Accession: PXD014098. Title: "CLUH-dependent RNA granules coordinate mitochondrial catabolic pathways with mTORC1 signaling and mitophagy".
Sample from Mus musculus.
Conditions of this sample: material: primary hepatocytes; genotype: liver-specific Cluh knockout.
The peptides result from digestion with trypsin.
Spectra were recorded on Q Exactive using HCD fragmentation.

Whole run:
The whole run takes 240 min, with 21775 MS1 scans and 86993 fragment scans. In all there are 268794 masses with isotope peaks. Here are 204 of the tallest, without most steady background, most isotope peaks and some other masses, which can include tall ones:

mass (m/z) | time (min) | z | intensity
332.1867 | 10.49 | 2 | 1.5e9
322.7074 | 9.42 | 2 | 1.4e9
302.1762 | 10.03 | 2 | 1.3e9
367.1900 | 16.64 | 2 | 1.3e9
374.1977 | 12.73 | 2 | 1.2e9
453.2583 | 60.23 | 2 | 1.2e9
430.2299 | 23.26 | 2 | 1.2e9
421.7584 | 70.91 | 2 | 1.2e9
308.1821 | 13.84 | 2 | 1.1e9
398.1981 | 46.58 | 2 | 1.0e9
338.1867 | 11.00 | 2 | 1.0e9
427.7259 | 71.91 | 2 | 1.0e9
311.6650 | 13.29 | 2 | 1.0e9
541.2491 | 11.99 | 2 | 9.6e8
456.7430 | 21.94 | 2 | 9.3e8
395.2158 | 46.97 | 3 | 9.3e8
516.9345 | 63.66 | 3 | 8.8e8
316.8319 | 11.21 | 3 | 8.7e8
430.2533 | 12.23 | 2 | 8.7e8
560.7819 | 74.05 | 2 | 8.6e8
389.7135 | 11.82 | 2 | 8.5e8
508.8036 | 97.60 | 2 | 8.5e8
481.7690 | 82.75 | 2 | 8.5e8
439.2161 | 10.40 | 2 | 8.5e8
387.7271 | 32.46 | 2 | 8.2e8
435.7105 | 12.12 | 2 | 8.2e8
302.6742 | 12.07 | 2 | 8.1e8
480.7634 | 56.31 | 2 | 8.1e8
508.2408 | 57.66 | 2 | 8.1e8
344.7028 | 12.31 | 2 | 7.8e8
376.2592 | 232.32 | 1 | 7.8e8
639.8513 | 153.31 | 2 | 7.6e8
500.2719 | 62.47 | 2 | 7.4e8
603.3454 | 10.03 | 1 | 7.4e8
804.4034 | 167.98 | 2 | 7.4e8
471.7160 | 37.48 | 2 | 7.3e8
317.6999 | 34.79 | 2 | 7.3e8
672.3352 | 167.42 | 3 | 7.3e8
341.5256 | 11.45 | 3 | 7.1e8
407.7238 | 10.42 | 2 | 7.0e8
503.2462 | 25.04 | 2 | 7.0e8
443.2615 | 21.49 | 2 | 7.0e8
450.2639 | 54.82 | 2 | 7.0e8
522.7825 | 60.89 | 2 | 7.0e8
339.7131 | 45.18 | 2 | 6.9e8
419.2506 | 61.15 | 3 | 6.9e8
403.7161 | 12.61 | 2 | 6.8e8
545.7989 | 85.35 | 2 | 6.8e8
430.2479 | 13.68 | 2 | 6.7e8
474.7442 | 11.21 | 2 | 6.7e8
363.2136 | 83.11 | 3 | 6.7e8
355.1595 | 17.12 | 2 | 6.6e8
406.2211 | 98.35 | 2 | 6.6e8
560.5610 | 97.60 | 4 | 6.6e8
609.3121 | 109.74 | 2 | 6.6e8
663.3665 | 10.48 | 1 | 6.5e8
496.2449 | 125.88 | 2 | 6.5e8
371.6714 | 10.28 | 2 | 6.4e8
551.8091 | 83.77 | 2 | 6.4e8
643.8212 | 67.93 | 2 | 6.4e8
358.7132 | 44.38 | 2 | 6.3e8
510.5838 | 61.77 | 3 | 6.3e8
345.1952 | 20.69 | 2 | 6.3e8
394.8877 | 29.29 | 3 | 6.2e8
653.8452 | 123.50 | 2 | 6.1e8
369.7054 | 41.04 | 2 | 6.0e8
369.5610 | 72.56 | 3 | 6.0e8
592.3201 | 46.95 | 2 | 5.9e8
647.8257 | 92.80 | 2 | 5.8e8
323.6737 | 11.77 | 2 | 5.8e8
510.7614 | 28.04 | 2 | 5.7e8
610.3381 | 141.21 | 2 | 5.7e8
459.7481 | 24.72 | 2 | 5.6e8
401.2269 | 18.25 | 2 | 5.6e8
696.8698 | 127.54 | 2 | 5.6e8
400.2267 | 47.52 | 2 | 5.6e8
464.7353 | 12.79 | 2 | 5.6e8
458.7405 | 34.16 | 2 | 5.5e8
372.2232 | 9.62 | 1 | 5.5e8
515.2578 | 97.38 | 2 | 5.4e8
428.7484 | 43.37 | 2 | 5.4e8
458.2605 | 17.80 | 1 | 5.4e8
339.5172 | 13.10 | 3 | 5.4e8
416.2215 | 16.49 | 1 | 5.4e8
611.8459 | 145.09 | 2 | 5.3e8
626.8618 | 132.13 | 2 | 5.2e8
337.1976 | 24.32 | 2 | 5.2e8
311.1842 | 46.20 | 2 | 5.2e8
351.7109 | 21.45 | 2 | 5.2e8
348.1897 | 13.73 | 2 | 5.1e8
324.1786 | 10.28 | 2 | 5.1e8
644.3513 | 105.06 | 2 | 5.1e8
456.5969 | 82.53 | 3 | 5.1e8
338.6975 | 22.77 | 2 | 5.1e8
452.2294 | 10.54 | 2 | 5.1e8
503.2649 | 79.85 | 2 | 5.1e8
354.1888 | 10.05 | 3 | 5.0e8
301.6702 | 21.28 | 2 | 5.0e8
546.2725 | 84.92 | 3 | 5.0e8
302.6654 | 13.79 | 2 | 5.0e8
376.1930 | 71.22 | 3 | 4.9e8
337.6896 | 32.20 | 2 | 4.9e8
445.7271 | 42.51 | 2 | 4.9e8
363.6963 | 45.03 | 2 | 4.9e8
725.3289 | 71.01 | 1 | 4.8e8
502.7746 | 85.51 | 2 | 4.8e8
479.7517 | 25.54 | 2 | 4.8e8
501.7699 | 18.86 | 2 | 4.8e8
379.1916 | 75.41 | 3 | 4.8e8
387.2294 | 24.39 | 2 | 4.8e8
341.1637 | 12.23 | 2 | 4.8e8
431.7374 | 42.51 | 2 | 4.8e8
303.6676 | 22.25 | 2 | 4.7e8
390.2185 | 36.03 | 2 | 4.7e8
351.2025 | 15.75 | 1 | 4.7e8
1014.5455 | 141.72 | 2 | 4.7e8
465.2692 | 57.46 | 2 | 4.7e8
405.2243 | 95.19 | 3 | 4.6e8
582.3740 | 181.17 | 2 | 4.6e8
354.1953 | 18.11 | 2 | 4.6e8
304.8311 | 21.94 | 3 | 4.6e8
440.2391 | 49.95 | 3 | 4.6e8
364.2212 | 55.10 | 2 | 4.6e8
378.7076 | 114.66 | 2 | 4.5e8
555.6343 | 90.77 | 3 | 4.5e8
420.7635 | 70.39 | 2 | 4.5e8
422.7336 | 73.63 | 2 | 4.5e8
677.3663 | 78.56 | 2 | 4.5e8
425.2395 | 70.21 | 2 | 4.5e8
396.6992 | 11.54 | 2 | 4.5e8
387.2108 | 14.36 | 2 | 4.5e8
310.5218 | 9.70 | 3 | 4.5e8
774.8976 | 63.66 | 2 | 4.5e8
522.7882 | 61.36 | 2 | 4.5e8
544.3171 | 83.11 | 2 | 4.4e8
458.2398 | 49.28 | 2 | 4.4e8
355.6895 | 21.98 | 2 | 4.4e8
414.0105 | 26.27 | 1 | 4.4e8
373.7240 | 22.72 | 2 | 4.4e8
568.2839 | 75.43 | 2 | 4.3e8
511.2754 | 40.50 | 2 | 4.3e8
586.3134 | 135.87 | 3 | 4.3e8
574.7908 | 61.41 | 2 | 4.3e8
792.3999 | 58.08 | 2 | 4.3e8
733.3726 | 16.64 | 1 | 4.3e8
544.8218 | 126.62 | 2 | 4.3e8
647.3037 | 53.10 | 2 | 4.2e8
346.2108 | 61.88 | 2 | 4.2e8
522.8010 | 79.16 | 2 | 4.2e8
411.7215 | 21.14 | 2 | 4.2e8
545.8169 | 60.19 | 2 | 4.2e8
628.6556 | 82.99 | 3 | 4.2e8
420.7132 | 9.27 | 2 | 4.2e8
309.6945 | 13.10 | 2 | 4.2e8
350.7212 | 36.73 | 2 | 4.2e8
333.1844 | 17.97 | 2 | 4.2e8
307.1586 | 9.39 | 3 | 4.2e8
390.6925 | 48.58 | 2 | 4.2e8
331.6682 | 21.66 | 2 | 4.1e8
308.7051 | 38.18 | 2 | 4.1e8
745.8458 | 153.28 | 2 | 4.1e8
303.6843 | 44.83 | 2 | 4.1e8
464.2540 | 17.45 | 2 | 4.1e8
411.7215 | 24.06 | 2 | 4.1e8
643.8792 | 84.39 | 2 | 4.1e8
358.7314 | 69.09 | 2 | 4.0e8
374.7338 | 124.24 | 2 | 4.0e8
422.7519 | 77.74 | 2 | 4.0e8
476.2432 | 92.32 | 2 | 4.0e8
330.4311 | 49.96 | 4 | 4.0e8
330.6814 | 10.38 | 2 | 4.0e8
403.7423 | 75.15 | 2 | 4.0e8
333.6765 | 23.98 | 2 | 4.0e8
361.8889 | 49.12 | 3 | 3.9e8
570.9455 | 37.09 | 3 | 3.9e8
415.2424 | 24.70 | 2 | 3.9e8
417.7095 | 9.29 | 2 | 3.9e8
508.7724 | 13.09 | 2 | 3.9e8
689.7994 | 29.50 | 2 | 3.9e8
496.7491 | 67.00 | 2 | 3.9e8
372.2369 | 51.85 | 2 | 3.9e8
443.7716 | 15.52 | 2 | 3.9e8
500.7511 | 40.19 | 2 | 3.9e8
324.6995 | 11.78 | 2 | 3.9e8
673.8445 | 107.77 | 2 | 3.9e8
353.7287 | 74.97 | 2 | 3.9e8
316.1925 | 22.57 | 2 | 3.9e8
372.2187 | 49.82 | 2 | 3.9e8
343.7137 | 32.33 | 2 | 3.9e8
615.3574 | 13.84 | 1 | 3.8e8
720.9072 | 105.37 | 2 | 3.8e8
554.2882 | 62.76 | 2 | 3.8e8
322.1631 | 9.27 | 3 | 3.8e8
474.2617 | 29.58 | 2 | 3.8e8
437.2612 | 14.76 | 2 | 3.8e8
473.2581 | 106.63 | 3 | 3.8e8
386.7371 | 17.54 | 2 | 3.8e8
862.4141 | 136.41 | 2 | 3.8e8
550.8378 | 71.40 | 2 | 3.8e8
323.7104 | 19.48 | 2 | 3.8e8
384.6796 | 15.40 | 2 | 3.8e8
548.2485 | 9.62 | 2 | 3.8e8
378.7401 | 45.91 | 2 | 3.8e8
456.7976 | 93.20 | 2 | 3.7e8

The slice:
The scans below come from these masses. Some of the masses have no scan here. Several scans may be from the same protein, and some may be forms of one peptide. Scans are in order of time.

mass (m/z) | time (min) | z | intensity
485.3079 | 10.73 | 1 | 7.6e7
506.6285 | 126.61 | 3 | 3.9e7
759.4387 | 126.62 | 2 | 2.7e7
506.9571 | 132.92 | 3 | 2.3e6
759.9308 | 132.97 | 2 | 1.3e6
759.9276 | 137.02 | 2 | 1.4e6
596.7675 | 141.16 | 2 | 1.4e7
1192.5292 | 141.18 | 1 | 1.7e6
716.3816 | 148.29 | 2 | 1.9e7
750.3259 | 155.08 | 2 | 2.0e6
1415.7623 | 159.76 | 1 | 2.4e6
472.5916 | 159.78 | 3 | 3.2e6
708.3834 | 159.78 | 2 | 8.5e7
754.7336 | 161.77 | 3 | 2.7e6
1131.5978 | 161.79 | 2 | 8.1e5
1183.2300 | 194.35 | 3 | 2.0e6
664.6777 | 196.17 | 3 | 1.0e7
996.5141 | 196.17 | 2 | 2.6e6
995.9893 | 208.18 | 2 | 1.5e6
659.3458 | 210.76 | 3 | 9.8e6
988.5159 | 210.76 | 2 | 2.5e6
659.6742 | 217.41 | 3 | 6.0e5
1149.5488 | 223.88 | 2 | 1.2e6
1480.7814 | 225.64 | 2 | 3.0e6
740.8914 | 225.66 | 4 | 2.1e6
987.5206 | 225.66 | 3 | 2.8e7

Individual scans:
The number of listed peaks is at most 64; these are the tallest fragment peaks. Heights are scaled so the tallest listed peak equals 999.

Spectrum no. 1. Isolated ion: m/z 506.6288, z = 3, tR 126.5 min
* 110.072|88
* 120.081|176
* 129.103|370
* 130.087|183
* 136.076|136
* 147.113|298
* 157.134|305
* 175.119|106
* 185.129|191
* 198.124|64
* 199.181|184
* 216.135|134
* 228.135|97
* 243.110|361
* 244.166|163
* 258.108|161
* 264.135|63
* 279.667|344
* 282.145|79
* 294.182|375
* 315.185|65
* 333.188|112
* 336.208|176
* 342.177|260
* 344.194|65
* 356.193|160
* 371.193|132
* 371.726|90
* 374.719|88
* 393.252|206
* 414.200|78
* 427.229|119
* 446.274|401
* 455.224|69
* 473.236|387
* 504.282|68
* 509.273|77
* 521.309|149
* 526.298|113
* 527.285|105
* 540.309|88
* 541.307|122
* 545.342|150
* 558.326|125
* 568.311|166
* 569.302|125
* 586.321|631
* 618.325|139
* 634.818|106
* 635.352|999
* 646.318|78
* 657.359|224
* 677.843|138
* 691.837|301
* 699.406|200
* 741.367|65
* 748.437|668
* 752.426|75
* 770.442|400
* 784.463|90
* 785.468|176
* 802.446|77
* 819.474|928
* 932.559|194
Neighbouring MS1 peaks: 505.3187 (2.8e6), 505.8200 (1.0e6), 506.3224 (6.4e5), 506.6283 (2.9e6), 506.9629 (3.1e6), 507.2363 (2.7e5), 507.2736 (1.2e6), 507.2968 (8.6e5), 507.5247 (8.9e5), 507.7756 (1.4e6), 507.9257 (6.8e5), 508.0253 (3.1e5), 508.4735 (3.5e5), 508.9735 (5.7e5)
Peak labels: 635.352 -> y5; 819.474 -> y7; 748.437 -> y6; 586.321 -> b5; 770.442 -> b7; 473.236 -> b4; 294.182 -> y2; 129.103 -> y1-H2O; 243.110 -> internal NQ; 157.134 -> internal LA-CO; 147.113 -> y1; 342.177 -> internal NQV; 393.252 -> y3; 699.406 -> b6; 932.559 -> y8; 185.129 -> internal LA; 130.087 -> y1-NH3; 120.081 -> Imm-F; 568.311 -> b5-H2O; 258.108 -> internal QE; 356.193 -> internal INQ; 521.309 -> y4; 618.325 -> y5-NH3; 216.135 -> b2; 371.193 -> internal QEI; 558.326 -> a5; 427.229 -> internal AINQ; 228.135 -> internal IN; 374.719 -> y6^2; 802.446 -> y7-NH3; 752.426 -> b7-H2O; 455.224 -> b4-H2O; 504.282 -> y4-NH3; 344.194 -> b3; 198.124 -> b2-H2O
First choice: SKQEILAINQVFK, near certain

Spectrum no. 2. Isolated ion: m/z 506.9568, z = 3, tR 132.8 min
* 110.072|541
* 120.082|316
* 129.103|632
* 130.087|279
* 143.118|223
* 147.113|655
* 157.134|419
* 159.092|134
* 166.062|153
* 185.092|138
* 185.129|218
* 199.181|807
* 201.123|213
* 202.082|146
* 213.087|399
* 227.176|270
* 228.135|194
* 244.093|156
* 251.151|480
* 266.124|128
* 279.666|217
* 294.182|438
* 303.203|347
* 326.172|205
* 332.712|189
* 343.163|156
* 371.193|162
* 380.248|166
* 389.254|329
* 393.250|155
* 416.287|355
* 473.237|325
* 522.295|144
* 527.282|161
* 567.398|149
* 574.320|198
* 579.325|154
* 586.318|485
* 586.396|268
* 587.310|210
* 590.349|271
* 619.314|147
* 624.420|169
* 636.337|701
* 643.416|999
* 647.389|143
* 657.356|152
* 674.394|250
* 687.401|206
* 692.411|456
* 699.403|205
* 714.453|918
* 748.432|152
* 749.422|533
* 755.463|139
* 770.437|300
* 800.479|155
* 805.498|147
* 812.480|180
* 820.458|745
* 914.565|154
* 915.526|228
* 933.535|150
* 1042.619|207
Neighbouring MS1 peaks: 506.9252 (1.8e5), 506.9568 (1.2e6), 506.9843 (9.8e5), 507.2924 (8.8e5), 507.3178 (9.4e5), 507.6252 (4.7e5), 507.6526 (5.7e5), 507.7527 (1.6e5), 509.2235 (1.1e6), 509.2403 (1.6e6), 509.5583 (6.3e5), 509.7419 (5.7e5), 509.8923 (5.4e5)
Compared with scan 1, this peptide measures about 0.98 Da heavier. Recurring here: that scan's b4, b5, b6, b7, y1, y2 and y3. Shifted by that mass: scan 1's y4 to 522.295, y5 to 636.337, y6 to 749.422, y7 to 820.458, y8 to 933.535.
Peak labels: 820.458 -> y7; 636.337 -> y5; 147.113 -> y1; 129.103 -> y1-H2O; 749.422 -> y6; 586.318 -> b5; 294.182 -> y2; 473.237 -> b4; 120.082 -> Imm-F; 770.437 -> b7; 130.087 -> y1-NH3; 699.403 -> b6; 371.193 -> internal QEI; 343.163 -> internal NQ(deam)V; 393.250 -> y3; 579.325 -> y10-H2O^2; 933.535 -> y8; 619.314 -> y5-NH3; 522.295 -> y4
First choice: SKQEILAINQ(deam)VFK, very likely

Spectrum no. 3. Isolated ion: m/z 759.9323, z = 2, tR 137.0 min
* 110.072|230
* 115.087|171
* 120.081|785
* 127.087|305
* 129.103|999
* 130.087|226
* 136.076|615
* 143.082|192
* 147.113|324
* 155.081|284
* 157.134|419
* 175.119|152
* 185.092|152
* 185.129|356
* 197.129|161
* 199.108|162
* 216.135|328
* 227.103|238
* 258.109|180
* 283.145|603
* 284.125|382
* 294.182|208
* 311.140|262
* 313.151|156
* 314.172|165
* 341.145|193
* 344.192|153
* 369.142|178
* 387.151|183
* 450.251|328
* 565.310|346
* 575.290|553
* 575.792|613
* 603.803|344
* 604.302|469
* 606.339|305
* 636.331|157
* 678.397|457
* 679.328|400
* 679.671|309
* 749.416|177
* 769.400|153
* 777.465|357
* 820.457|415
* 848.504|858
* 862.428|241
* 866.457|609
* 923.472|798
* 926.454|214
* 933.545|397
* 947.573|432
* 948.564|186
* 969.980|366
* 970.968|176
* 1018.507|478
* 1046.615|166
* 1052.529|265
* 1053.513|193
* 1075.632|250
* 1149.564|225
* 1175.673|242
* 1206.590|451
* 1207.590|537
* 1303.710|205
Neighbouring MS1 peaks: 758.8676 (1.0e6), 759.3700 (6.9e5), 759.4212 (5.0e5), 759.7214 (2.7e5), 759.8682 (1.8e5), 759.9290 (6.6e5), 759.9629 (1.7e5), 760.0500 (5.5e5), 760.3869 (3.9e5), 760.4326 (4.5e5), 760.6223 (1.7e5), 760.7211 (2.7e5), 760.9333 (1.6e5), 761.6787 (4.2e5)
Same neutral mass as scan 2, in a different charge state, but 4 min later. Recurring here: that scan's y1, y2, y5, y6, y7 and y8.
Peak labels: 129.103 -> y1-H2O; 120.081 -> Imm-F; 820.457 -> y7; 933.545 -> y8; 216.135 -> b2; 147.113 -> y1; 1175.673 -> y10; 130.087 -> y1-NH3; 294.182 -> y2; 1303.710 -> y11; 749.416 -> y6; 1046.615 -> y9; 199.108 -> b2-NH3; 636.331 -> y5; 344.192 -> b3
First choice: SKQEILAINQ(deam)VFK, toss-up; SKQEILAIN(deam)QVFK, long shot

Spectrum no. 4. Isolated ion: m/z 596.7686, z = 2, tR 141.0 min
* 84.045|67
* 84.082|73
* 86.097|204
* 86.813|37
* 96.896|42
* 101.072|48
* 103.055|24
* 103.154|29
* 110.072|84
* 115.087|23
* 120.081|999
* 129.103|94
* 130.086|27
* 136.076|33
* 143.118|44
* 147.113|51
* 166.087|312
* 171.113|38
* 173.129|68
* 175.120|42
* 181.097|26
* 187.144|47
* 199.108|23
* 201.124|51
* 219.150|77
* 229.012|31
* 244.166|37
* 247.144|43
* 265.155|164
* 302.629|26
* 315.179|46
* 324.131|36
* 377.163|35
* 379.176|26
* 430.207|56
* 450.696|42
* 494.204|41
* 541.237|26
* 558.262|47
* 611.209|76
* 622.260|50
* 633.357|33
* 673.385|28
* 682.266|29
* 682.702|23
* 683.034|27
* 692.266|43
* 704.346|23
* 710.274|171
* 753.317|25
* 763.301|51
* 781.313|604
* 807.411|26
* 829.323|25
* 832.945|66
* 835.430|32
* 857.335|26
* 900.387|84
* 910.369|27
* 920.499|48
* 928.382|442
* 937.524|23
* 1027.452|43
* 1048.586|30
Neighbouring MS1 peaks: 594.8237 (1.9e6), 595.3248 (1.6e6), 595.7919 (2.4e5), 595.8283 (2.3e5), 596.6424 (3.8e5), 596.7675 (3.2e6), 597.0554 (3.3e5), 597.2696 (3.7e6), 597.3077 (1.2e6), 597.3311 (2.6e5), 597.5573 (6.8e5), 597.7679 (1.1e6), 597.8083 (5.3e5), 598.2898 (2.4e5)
Peak labels: 120.081 -> Imm-F; 781.313 -> b8; 928.382 -> b9; 166.087 -> y1; 710.274 -> b7; 265.155 -> y2; 110.072 -> Imm-H; 900.387 -> a9; 611.209 -> b6; 763.301 -> b8-H2O; 143.118 -> internal VA-CO; 1027.452 -> b10; 692.266 -> b7-H2O; 247.144 -> y2-H2O; 171.113 -> internal VA; 324.131 -> b3; 910.369 -> b9-H2O; 753.317 -> a8
First choice: ADHGDDVAFVF, near certain

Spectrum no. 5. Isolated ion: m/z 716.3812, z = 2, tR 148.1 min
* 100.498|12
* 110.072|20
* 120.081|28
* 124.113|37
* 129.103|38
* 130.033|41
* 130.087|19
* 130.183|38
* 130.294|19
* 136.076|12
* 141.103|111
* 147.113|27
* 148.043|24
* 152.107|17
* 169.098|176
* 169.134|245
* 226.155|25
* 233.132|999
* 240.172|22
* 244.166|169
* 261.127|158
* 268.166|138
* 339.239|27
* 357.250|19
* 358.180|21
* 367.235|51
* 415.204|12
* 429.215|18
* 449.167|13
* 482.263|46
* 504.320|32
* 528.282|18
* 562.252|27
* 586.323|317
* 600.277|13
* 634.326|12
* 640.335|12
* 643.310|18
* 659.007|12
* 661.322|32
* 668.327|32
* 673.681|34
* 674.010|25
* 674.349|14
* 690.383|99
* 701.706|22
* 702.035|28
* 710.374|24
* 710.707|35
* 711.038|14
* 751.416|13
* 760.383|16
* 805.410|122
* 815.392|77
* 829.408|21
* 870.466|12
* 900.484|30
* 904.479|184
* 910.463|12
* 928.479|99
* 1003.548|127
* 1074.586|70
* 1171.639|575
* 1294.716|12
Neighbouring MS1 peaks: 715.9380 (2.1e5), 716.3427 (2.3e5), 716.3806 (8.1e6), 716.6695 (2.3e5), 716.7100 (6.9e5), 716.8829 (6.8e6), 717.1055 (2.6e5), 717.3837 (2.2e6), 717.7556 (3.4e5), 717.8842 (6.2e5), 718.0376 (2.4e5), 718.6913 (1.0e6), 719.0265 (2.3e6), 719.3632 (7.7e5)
Peak labels: 233.132 -> a2; 1171.639 -> y11; 586.323 -> y11^2; 904.479 -> y8; 169.098 -> internal PA; 244.166 -> y2; 261.127 -> b2; 268.166 -> internal PAV; 1003.548 -> y9; 805.410 -> y7; 141.103 -> internal PA-CO; 690.383 -> y6; 1074.586 -> y10; 367.235 -> internal PAVV; 482.263 -> internal PAVVD; 129.103 -> y1-H2O; 504.320 -> y4; 120.081 -> Imm-F; 147.113 -> y1; 339.239 -> y3-H2O; 226.155 -> y2-H2O; 358.180 -> b3; 357.250 -> y3; 130.087 -> y1-NH3; 528.282 -> b5; 429.215 -> b4; 449.167 -> internal DGEF
First choice: M(ox)IPAVVDGEFLPK, near certain

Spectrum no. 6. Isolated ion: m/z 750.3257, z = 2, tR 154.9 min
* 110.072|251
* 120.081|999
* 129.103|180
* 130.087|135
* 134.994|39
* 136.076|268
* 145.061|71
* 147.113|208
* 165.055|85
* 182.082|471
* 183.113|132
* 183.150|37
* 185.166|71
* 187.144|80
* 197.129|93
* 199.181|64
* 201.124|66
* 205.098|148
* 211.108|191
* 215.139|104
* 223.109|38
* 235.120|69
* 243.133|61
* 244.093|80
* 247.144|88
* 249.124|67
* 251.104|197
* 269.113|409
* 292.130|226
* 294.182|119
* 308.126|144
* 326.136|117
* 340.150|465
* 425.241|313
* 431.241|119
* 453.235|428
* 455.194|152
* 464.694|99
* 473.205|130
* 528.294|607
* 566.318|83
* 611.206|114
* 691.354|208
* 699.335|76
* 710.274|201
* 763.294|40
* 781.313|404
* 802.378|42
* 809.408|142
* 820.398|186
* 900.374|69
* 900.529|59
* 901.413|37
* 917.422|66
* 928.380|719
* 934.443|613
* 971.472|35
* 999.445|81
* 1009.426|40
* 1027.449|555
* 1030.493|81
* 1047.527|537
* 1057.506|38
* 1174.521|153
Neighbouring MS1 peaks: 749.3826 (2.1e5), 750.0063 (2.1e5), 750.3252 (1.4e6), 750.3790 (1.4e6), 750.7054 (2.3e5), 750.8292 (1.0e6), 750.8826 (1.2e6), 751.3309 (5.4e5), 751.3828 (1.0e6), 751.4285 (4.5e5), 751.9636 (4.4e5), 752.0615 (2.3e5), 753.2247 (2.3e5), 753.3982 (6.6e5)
Against scan 4, the neutral mass is about 307.11 Da heavier. Recurring here: scan 4's b6, b7, b8, b9 and b10. Moved by the same mass: scan 4's y1 to 473.205 (y4 here).
Peak labels: 120.081 -> Imm-F; 928.380 -> b9; 1027.449 -> b10; 182.082 -> y1; 269.113 -> y2; 781.313 -> b8; 136.076 -> Imm-Y; 110.072 -> Imm-H; 292.130 -> internal FGS; 710.274 -> b7; 251.104 -> y2-H2O; 1174.521 -> b11; 455.194 -> y4-H2O; 205.098 -> internal FG; 308.126 -> y3-H2O; 473.205 -> y4; 326.136 -> y3; 611.206 -> b6; 464.694 -> b9^2; 247.144 -> internal FV; 145.061 -> internal GS
First choice: ADHGDDVAFVFGSY, near certain

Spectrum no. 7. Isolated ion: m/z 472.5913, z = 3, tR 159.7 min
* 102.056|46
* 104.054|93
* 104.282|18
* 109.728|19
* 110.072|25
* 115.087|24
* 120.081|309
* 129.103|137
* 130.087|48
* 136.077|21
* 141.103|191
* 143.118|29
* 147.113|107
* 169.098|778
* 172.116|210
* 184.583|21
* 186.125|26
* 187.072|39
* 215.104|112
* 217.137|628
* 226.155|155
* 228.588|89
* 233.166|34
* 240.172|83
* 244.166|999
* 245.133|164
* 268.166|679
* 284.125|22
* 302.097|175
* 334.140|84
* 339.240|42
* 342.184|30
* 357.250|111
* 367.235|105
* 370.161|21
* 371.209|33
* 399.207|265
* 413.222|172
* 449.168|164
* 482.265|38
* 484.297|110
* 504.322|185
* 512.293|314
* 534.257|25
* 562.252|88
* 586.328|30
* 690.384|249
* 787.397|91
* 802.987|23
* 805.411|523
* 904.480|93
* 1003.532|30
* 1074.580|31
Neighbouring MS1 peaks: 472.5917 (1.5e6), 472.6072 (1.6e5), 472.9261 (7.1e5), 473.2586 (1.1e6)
Relative to scan 5, the neutral mass is about 16.00 Da lighter. The peaks in common include that scan's y2, y3, y4, y6, y7, y8, y10 and y11^2. Shifted by that mass: scan 5's b2 to 245.133, b3 to 342.184, b4 to 413.222, b5 to 512.293.
Peak labels: 244.166 -> y2; 169.098 -> internal PA; 268.166 -> internal PAV; 217.137 -> a2; 805.411 -> y7; 512.293 -> b5; 120.081 -> Imm-F; 690.384 -> y6; 141.103 -> internal PA-CO; 504.322 -> y4; 302.097 -> internal DGE; 413.222 -> b4; 449.168 -> internal DGEF; 245.133 -> b2; 226.155 -> y2-H2O; 129.103 -> y1-H2O; 215.104 -> internal VD; 357.250 -> y3; 484.297 -> a5; 147.113 -> y1; 367.235 -> internal PAVV; 104.054 -> Imm-M; 904.480 -> y8; 787.397 -> y7-H2O; 334.140 -> internal GEF; 130.087 -> y1-NH3; 102.056 -> Imm-E; 339.240 -> y3-H2O; 187.072 -> internal GE; 482.265 -> internal PAVVD; 1074.580 -> y10; 586.328 -> y11^2; 342.184 -> b3
First choice: MIPAVVDGEFLPK, near certain

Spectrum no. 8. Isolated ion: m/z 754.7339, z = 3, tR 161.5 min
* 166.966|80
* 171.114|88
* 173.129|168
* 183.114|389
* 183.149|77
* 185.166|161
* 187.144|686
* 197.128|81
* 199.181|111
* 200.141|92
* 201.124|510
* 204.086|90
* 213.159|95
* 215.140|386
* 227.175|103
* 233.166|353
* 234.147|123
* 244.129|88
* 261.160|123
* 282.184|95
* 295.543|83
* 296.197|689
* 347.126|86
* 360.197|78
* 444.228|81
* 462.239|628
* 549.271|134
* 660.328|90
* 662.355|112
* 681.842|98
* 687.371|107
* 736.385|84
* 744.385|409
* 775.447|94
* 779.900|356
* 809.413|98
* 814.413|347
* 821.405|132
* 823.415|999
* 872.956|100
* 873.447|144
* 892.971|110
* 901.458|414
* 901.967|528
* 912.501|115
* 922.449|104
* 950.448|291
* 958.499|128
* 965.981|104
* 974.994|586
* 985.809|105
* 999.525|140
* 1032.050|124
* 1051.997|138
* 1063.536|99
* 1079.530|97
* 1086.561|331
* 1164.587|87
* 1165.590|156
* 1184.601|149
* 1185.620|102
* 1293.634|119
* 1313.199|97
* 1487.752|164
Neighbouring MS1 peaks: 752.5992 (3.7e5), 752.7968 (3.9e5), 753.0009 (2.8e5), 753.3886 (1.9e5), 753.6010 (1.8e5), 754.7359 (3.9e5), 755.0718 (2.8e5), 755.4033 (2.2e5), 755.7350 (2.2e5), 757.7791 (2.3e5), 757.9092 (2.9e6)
Peak labels: 823.415 -> y17^2; 296.197 -> b3-H2O; 187.144 -> internal TI-CO; 462.239 -> y4; 974.994 -> y20^2; 901.967 -> y19^2 iso1; 201.124 -> b2; 901.458 -> y19^2; 744.385 -> b16^2; 183.114 -> b2-H2O; 215.140 -> internal TI; 779.900 -> y16^2; 233.166 -> internal IF-CO; 814.413 -> y17-H2O^2; 1086.561 -> y10; 173.129 -> a2; 1487.752 -> b16; 999.525 -> y9; 549.271 -> y5; 261.160 -> internal IF; 234.147 -> y2; 912.501 -> y8; 662.355 -> y6; 199.181 -> internal IL-CO; 965.981 -> y20-H2O^2; 227.175 -> internal IL; 1185.620 -> y11; 872.956 -> y18^2; 775.447 -> b8; 244.129 -> internal GVS; 197.128 -> internal TI-H2O; 444.228 -> y4-H2O
First choice: VTIFGVSAGGTSVSSHILSPMSK, near certain

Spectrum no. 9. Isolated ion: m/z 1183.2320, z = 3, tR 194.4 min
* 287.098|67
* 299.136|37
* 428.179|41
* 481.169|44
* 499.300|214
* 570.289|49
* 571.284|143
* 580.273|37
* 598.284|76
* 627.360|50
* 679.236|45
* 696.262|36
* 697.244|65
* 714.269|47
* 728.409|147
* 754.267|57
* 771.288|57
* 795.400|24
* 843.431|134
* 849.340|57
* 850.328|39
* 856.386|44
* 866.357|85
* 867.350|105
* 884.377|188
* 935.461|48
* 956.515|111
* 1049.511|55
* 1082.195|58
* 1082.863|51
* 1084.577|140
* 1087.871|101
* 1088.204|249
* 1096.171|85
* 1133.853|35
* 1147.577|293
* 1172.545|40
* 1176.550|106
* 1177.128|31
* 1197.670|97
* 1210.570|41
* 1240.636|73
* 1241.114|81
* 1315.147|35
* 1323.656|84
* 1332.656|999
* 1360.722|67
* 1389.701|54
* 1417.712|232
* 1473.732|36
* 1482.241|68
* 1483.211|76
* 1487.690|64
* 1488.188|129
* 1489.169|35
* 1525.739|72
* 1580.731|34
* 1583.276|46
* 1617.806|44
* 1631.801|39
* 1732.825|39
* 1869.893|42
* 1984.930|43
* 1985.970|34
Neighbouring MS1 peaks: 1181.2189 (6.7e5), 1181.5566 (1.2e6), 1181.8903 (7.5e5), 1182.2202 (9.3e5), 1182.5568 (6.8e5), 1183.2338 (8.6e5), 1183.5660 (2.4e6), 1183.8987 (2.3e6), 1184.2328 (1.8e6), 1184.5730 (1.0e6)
Peak labels: 1332.656 -> y23^2; 1147.577 -> y20^2; 1088.204 -> y29^3 iso1; 1417.712 -> y25^2; 499.300 -> y5; 884.377 -> b9; 728.409 -> y7; 1084.577 -> y10; 843.431 -> y8; 956.515 -> y9; 867.350 -> b9-NH3; 1087.871 -> y29^3; 1197.670 -> y11; 866.357 -> b9-H2O; 1323.656 -> y23-H2O^2; 598.284 -> internal PNSEGL; 1525.739 -> y27^2; 1482.241 -> y26^2; 287.098 -> b3; 1360.722 -> y12; 697.244 -> b7-NH3; 771.288 -> b8; 754.267 -> b8-NH3; 1049.511 -> y18^2; 627.360 -> y6; 935.461 -> y16^2; 714.269 -> b7; 1617.806 -> y14; 481.169 -> b5-NH3; 1984.930 -> y17; 1869.893 -> y16; 428.179 -> internal PNSE; 1732.825 -> y15; 299.136 -> internal PNS; 1473.732 -> y26-NH3^2; 696.262 -> b7-H2O
First choice: N(deam)GNPNSEGLPSWPVLDHDEQYLQLDTQPAVGR, toss-up; NGN(deam)PNSEGLPSWPVLDHDEQYLQLDTQPAVGR, toss-up; NGNPN(deam)SEGLPSWPVLDHDEQYLQLDTQPAVGR, long shot

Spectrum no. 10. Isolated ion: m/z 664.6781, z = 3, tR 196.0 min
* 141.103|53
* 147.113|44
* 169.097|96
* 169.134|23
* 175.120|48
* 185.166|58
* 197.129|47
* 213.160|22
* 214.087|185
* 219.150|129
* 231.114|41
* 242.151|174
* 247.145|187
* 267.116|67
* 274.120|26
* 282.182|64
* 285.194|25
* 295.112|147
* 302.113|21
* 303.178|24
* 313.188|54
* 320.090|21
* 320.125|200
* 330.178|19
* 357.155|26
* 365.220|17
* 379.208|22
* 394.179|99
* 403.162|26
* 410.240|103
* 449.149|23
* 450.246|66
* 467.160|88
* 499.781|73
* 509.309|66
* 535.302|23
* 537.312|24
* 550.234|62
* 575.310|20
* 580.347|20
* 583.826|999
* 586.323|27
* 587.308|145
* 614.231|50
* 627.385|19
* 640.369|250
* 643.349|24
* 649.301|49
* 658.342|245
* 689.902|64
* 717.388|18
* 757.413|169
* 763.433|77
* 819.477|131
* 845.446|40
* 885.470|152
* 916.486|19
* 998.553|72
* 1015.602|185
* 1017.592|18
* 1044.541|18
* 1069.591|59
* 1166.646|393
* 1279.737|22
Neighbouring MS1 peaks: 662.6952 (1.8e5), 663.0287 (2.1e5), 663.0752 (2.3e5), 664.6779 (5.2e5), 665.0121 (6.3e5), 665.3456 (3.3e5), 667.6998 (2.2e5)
Peak labels: 583.826 -> y10^2; 1166.646 -> y10; 640.369 -> y11^2; 658.342 -> y5; 320.125 -> b3; 247.145 -> internal FV; 242.151 -> internal LQ; 757.413 -> y6; 885.470 -> y7; 295.112 -> internal FM(ox); 587.308 -> y4; 219.150 -> internal FV-CO; 410.240 -> internal PALQ; 394.179 -> internal M(ox)FV; 169.097 -> internal PA; 467.160 -> b4; 763.433 -> y13^2; 499.781 -> y8^2; 998.553 -> y8; 267.116 -> internal FM(ox)-CO; 450.246 -> y3; 509.309 -> internal PALQV; 282.182 -> internal IPA; 689.902 -> y12^2; 550.234 -> b5-CH4SO; 1069.591 -> y9; 185.166 -> internal VI-CO; 313.188 -> internal ALQ; 141.103 -> internal PA-CO; 614.231 -> b5; 649.301 -> b6-CH4SO; 175.120 -> y1; 403.162 -> b4-CH4SO; 303.178 -> y2; 643.349 -> parent-CH4SO^3; 449.149 -> b4-H2O; 535.302 -> y9^2; 379.208 -> y6^2; 1279.737 -> y11; 213.160 -> internal VI; 302.113 -> b3-H2O; 580.347 -> internal PALQVA; 575.310 -> y10-NH3^2
First choice: GDFM(ox)FVIPALQVAHFQR, near certain

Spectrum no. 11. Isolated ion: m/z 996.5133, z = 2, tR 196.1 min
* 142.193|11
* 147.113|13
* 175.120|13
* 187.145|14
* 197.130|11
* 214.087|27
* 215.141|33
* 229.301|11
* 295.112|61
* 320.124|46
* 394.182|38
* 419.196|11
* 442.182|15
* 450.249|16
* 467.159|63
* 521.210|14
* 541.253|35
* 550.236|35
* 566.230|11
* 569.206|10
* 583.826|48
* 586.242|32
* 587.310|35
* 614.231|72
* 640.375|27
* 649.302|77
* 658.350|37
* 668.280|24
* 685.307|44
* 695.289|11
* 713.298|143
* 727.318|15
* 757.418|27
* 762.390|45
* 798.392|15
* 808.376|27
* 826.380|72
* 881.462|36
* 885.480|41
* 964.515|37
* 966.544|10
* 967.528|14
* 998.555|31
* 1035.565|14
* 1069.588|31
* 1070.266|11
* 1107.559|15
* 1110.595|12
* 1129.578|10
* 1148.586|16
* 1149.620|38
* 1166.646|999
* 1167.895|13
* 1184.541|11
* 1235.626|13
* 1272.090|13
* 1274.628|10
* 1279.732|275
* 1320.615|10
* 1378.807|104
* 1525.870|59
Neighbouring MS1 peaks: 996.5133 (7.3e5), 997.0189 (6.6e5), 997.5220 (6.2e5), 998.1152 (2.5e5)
Same neutral mass as scan 10, in a different charge state and at about the same time. The peaks in common include that scan's y6, y7, y8, y9, y10, y10^2, y11 and y11^2.
Peak labels: 1166.646 -> y10; 1279.732 -> y11; 713.298 -> b6; 1378.807 -> y12; 649.302 -> b6-CH4SO; 614.231 -> b5; 826.380 -> b7; 467.159 -> b4; 295.112 -> internal FM(ox); 1525.870 -> y13; 583.826 -> y10^2; 320.124 -> b3; 762.390 -> b7-CH4SO; 685.307 -> a6; 885.480 -> y7; 1149.620 -> y10-NH3; 394.182 -> internal M(ox)FV; 964.515 -> parent-CH4SO^2; 658.350 -> y5; 587.310 -> y4; 550.236 -> b5-CH4SO; 541.253 -> internal FM(ox)FV; 998.555 -> y8; 1069.588 -> y9; 808.376 -> b7-H2O; 757.418 -> y6; 640.375 -> y11^2; 450.249 -> y3; 442.182 -> internal FM(ox)F; 1107.559 -> b10; 798.392 -> a7; 1235.626 -> b11; 175.120 -> y1; 695.289 -> b6-H2O
First choice: GDFM(ox)FVIPALQVAHFQR, near certain

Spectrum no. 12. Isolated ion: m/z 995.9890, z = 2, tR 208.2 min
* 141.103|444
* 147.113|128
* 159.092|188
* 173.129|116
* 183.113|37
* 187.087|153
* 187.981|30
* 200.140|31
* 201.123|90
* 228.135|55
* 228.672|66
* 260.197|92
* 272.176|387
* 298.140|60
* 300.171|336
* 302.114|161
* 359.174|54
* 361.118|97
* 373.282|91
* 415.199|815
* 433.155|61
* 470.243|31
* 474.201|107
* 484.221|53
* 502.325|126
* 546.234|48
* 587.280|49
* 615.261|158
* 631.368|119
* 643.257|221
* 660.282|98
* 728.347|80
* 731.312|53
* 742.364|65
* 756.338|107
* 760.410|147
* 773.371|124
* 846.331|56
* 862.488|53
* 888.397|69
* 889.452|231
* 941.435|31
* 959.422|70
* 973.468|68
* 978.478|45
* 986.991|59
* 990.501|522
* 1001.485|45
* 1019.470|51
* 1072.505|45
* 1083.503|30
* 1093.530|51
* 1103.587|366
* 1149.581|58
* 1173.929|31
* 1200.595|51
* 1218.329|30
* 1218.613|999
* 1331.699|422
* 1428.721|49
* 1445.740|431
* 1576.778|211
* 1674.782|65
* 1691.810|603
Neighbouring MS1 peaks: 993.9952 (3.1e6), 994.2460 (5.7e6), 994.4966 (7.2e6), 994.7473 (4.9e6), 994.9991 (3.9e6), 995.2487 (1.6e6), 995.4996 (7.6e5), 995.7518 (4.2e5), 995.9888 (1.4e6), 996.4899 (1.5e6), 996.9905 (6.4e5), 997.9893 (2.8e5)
Peak labels: 1218.613 -> y10; 415.199 -> b3; 1691.810 -> y14; 990.501 -> y8; 1445.740 -> y12; 1331.699 -> y11; 272.176 -> a2; 1103.587 -> y9; 300.171 -> b2; 889.452 -> y7; 643.257 -> b5-NH3; 1576.778 -> y13; 159.092 -> Imm-W; 302.114 -> internal WD; 760.410 -> y6; 147.113 -> y1; 502.325 -> y4; 773.371 -> b6; 631.368 -> y5; 474.201 -> internal DMNL; 756.338 -> b6-NH3; 660.282 -> b5; 361.118 -> internal DMN; 260.197 -> y2; 373.282 -> y3; 888.397 -> b7; 973.468 -> y8-NH3; 1674.782 -> y14-NH3; 433.155 -> internal WDM; 986.991 -> parent-H2O^2; 228.135 -> internal NL; 359.174 -> internal MNL; 1200.595 -> y10-H2O; 1428.721 -> y12-NH3; 546.234 -> b4; 1001.485 -> b8; 200.140 -> internal NL-CO
First choice: LWDMNLDLTEEEELLK, near certain

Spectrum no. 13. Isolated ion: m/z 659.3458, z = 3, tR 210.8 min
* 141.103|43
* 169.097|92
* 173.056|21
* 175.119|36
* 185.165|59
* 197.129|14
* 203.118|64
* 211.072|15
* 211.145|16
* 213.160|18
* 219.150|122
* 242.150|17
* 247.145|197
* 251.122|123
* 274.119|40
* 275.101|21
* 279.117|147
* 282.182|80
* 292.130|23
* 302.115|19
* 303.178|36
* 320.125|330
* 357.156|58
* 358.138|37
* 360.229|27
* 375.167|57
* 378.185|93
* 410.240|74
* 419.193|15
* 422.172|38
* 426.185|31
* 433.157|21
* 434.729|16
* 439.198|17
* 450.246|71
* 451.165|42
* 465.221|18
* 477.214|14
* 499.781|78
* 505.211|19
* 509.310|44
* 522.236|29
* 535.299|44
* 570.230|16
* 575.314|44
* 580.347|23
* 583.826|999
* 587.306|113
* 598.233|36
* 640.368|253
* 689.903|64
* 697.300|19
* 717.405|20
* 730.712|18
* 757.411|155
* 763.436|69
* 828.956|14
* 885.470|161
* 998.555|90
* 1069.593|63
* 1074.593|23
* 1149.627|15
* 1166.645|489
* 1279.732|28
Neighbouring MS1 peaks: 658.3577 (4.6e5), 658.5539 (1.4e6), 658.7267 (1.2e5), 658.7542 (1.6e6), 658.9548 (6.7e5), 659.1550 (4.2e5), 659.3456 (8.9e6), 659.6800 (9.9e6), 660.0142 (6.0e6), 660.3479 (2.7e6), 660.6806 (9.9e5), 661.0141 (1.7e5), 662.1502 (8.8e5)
Against scan 11, this peptide measures about 16.00 Da lighter. The peaks in common include that scan's y6, y7, y8, y9, y10, y10^2, y11 and y11^2. Moved by the same mass: scan 11's b4 to 451.165, b5 to 598.233, b6 to 697.300.
Peak labels: 583.826 -> y10^2; 1166.645 -> y10; 320.125 -> b3; 640.368 -> y11^2; 247.145 -> internal FV; 885.470 -> y7; 757.411 -> y6; 279.117 -> internal FM; 251.122 -> internal FM-CO; 219.150 -> internal FV-CO; 587.306 -> y4; 378.185 -> internal MFV; 169.097 -> internal PA; 998.555 -> y8; 282.182 -> internal IPA; 499.781 -> y8^2; 410.240 -> internal PALQ; 450.246 -> y3; 763.436 -> y13^2; 689.903 -> y12^2; 1069.593 -> y9; 185.165 -> internal VI-CO; 509.310 -> internal PALQV; 535.299 -> y9^2; 575.314 -> y10-NH3^2; 141.103 -> internal PA-CO; 451.165 -> b4; 303.178 -> y2; 598.233 -> b5; 175.119 -> y1; 426.185 -> internal FMF; 1279.732 -> y11; 360.229 -> internal FVI; 580.347 -> internal PALQVA; 292.130 -> a3; 173.056 -> b2; 433.157 -> b4-H2O; 697.300 -> b6; 302.115 -> b3-H2O; 213.160 -> internal VI; 242.150 -> internal LQ; 211.145 -> internal IP; 434.729 -> y7-NH3^2; 1149.627 -> y10-NH3; 828.956 -> y14^2
First choice: GDFMFVIPALQVAHFQR, near certain

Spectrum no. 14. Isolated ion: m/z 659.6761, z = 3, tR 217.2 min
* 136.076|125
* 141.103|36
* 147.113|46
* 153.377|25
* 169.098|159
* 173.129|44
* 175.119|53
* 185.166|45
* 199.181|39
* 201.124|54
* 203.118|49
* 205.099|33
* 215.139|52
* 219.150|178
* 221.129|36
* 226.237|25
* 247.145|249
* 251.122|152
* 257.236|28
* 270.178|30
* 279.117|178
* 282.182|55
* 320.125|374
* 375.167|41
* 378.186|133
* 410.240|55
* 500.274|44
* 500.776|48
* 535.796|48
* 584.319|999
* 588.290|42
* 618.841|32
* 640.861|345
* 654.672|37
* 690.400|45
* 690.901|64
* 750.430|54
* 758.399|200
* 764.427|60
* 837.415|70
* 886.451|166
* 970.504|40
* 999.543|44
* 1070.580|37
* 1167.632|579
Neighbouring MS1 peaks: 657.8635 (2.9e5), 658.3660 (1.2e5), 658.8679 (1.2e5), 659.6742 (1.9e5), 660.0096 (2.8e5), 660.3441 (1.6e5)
Compared with scan 13, the neutral mass is about 0.99 Da heavier. The peaks in common include scan 13's b3 and y1. Shifted by that mass, divided by the ion's charge: scan 13's y4 to 588.290, y6 to 758.399, y7 to 886.451, y8 to 999.543, y8^2 to 500.274.
Peak labels: 584.319 -> y10^2; 1167.632 -> y10; 320.125 -> b3; 640.861 -> y11^2; 247.145 -> internal FV; 758.399 -> y6; 279.117 -> internal FM; 219.150 -> internal FV-CO; 886.451 -> y7; 169.098 -> internal PA; 251.122 -> internal FM-CO; 378.186 -> internal MFV; 690.901 -> y12^2 iso1; 410.240 -> internal PALQ; 282.182 -> internal IPA; 175.119 -> y1; 535.796 -> y9^2; 500.776 -> y8^2 iso1; 690.400 -> y12^2; 500.274 -> y8^2; 999.543 -> y8; 588.290 -> y4; 1070.580 -> y9; 141.103 -> internal PA-CO
First choice: GDFMFVIPALQVAHFQ(deam)R, very likely

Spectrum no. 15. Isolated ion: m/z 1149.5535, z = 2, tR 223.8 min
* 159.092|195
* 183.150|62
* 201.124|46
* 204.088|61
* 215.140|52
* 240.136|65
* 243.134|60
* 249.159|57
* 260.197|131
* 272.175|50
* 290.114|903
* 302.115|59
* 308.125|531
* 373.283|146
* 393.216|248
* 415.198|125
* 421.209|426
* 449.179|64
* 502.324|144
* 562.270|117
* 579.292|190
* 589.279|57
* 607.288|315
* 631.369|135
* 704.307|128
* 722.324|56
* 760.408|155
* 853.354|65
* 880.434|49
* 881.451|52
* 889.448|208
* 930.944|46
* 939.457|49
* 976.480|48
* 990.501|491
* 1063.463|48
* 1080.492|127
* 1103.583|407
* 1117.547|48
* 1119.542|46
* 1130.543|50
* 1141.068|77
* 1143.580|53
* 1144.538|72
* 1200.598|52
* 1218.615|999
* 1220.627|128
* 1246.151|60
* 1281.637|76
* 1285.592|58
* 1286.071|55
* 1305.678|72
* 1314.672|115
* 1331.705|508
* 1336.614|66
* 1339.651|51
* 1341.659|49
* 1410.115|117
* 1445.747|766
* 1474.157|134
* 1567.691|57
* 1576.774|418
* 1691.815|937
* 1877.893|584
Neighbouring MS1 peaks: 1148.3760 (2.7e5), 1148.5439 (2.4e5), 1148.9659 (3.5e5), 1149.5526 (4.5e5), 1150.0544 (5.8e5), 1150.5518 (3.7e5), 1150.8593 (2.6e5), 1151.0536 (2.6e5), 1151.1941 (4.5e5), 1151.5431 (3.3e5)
Against scan 12, the neutral mass is about 307.13 Da heavier. The peaks in common include scan 12's y7, y8, y9, y10, y11, y12, y13 and y14. Shifted by that mass: scan 12's b2 to 607.288 (b5 here), b3 to 722.324 (b6 here), b4 to 853.354 (b7 here), b6 to 1080.492 (b9 here).
Peak labels: 1218.615 -> y10; 1691.815 -> y14; 290.114 -> b3-H2O; 1445.747 -> y12; 1877.893 -> y15; 308.125 -> b3; 1331.705 -> y11; 990.501 -> y8; 421.209 -> b4; 1576.774 -> y13; 1103.583 -> y9; 607.288 -> b5; 393.216 -> a4; 889.448 -> y7; 159.092 -> Imm-W; 579.292 -> a5; 760.408 -> y6; 373.283 -> y3; 502.324 -> y4; 631.369 -> y5; 260.197 -> y2; 704.307 -> b6-H2O; 1080.492 -> b9; 415.198 -> internal LWD; 1314.672 -> y11-NH3; 853.354 -> b7; 243.134 -> internal EL; 302.115 -> internal WD; 589.279 -> b5-H2O; 722.324 -> b6; 1200.598 -> y10-H2O; 215.140 -> internal LT; 939.457 -> y15^2; 1063.463 -> b9-NH3; 930.944 -> y15-NH3^2
First choice: GSYLWDMNLDLTEEEELLK, very likely

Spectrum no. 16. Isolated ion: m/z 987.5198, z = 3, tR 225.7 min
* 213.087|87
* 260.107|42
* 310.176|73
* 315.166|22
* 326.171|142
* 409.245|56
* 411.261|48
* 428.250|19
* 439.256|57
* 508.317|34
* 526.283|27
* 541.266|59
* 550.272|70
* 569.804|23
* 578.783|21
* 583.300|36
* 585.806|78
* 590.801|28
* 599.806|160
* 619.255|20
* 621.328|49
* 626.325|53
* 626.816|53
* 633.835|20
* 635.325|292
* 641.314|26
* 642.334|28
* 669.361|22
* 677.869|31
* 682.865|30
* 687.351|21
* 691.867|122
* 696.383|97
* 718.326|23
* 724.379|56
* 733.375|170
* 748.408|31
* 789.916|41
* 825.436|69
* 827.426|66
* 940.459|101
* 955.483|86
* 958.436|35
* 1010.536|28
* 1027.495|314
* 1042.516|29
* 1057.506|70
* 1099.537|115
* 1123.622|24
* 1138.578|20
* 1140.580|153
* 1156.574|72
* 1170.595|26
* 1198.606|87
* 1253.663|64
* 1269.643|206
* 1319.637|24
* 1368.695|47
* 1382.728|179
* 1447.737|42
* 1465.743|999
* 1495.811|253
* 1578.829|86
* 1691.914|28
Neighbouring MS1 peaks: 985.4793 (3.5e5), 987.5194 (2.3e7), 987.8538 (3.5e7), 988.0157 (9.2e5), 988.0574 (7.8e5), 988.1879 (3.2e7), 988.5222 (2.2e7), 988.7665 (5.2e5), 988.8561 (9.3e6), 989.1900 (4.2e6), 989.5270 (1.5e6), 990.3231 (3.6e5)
Peak labels: 1465.743 -> y13; 1027.495 -> y9; 635.325 -> b13^2; 1495.811 -> b15; 1269.643 -> b13; 1382.728 -> b14; 733.375 -> y13^2; 599.806 -> b12^2; 1140.580 -> y10; 326.171 -> internal LPD; 691.867 -> b14^2; 1099.537 -> b11; 940.459 -> y8; 696.383 -> b7; 1198.606 -> b12; 213.087 -> internal PD; 1578.829 -> y14; 955.483 -> b9; 310.176 -> y2; 550.272 -> b11^2; 825.436 -> y7; 827.426 -> b8; 1253.663 -> y11; 541.266 -> b11-H2O^2; 439.256 -> internal LLPD; 409.245 -> y3; 626.325 -> b13-H2O^2; 626.816 -> b13-NH3^2; 1368.695 -> y12; 1447.737 -> y13-H2O; 260.107 -> internal MQ; 789.916 -> y14^2; 583.300 -> b6; 508.317 -> y4; 748.408 -> b15^2; 682.865 -> b14-H2O^2; 1042.516 -> b10; 590.801 -> b12-H2O^2; 1691.914 -> y15; 641.314 -> internal PDLISD; 315.166 -> internal SGVA
First choice: GLFHGAIMQSGVALLPDLISDTSEVVYK, near certain

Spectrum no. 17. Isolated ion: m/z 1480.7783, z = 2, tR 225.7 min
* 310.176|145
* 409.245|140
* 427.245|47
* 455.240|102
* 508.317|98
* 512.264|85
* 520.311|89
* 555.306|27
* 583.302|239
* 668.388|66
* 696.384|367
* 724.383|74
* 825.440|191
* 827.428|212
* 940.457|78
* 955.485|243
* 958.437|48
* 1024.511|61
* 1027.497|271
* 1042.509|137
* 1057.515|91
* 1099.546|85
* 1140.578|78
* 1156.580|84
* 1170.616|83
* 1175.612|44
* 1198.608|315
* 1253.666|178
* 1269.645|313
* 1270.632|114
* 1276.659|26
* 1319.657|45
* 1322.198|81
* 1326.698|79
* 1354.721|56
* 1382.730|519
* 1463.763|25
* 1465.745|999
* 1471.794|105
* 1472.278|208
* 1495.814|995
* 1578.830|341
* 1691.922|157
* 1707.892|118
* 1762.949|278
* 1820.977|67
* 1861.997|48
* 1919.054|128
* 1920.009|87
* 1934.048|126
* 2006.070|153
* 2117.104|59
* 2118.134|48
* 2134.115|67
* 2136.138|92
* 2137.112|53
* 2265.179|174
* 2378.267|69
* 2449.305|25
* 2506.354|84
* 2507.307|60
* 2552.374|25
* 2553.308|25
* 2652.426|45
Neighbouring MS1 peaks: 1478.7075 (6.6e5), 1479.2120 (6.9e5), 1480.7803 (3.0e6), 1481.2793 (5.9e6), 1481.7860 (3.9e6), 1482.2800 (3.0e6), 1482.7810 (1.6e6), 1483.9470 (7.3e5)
Same neutral mass as scan 16, at another charge and at about the same time. Shared peaks include scan 16's y7, y8, y9, y10, y11, y13, y14 and y15.
Peak labels: 1465.745 -> y13; 1495.814 -> b15; 1382.730 -> b14; 696.384 -> b7; 1578.830 -> y14; 1198.608 -> b12; 1269.645 -> b13; 1762.949 -> y16; 1027.497 -> y9; 955.485 -> b9; 583.302 -> b6; 827.428 -> b8; 1472.278 -> parent-NH3^2; 825.440 -> y7; 1253.666 -> y11; 2265.179 -> y21; 1691.922 -> y15; 2006.070 -> y19; 310.176 -> y2; 409.245 -> y3; 1042.509 -> b10; 1919.054 -> y18; 1934.048 -> b19; 1707.892 -> b17; 1471.794 -> parent-H2O^2; 455.240 -> b4; 508.317 -> y4; 2136.138 -> b21; 512.264 -> b5; 1099.546 -> b11; 2506.354 -> y24; 1170.616 -> a12; 1322.198 -> y25^2; 1140.578 -> y10; 940.457 -> y8; 724.383 -> y6; 2378.267 -> y22; 1820.977 -> b18; 2134.115 -> y20; 668.388 -> a7; 1024.511 -> b10-H2O; 2117.104 -> y20-NH3; 2118.134 -> b21-H2O; 1861.997 -> y17; 427.245 -> a4; 555.306 -> a6; 1276.659 -> b25^2; 2449.305 -> y23
First choice: GLFHGAIMQSGVALLPDLISDTSEVVYK, near certain

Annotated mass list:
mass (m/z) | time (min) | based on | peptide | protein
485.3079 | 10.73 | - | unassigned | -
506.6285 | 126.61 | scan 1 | SKQEILAINQVFK | Ces2a
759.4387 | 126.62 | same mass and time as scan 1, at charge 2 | SKQEILAINQVFK | Ces2a
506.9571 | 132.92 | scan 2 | SKQEILAINQ(deam)VFK | Ces2a
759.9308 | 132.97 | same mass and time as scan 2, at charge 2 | SKQEILAINQ(deam)VFK | Ces2a
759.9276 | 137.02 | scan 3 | SKQEILAINQ(deam)VFK (site uncertain) | Ces2a
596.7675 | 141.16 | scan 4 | ADHGDDVAFVF | Ces2a
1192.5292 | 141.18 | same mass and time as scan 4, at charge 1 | ADHGDDVAFVF | Ces2a
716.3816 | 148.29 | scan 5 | M(ox)IPAVVDGEFLPK | Ces2a
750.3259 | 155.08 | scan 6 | ADHGDDVAFVFGSY | Ces2a
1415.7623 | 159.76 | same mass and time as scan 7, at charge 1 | MIPAVVDGEFLPK | Ces2a
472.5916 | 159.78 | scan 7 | MIPAVVDGEFLPK | Ces2a
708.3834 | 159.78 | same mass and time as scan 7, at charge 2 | MIPAVVDGEFLPK | Ces2a
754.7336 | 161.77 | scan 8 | VTIFGVSAGGTSVSSHILSPMSK | Ces2a
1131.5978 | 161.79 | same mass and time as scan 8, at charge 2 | VTIFGVSAGGTSVSSHILSPMSK | Ces2a
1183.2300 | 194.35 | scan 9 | N(deam)GNPNSEGLPSWPVLDHDEQYLQLDTQPAVGR (site uncertain) | Ces2a
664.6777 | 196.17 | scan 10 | GDFM(ox)FVIPALQVAHFQR | Ces2a (or a close relative)
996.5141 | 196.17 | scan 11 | GDFM(ox)FVIPALQVAHFQR | Ces2a (or a close relative)
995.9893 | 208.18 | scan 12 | LWDMNLDLTEEEELLK | Ces2a
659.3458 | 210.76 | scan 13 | GDFMFVIPALQVAHFQR | Ces2a (or a close relative)
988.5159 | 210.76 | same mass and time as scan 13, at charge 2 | GDFMFVIPALQVAHFQR | Ces2a (or a close relative)
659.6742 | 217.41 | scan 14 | GDFMFVIPALQVAHFQ(deam)R | Ces2a (or a close relative)
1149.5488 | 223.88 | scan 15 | GSYLWDMNLDLTEEEELLK | Ces2a
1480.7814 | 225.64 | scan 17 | GLFHGAIMQSGVALLPDLISDTSEVVYK | Ces2a
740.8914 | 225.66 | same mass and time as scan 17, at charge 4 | GLFHGAIMQSGVALLPDLISDTSEVVYK | Ces2a
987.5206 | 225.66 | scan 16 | GLFHGAIMQSGVALLPDLISDTSEVVYK | Ces2a

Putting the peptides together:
- Scans 1, 2, 3, 4, 5, 6, 7, 8, 9, 10, 11, 12, 13, 14, 15, 16 and 17: 10 peptides of Pyrethroid hydrolase Ces2a (Ces2a, Q8QZR3). These scans cover residues 221-271, 295-320, 411-427, 454-483 and 496-527 of its 558 residues. 1 of the peptides could also come from a close relative.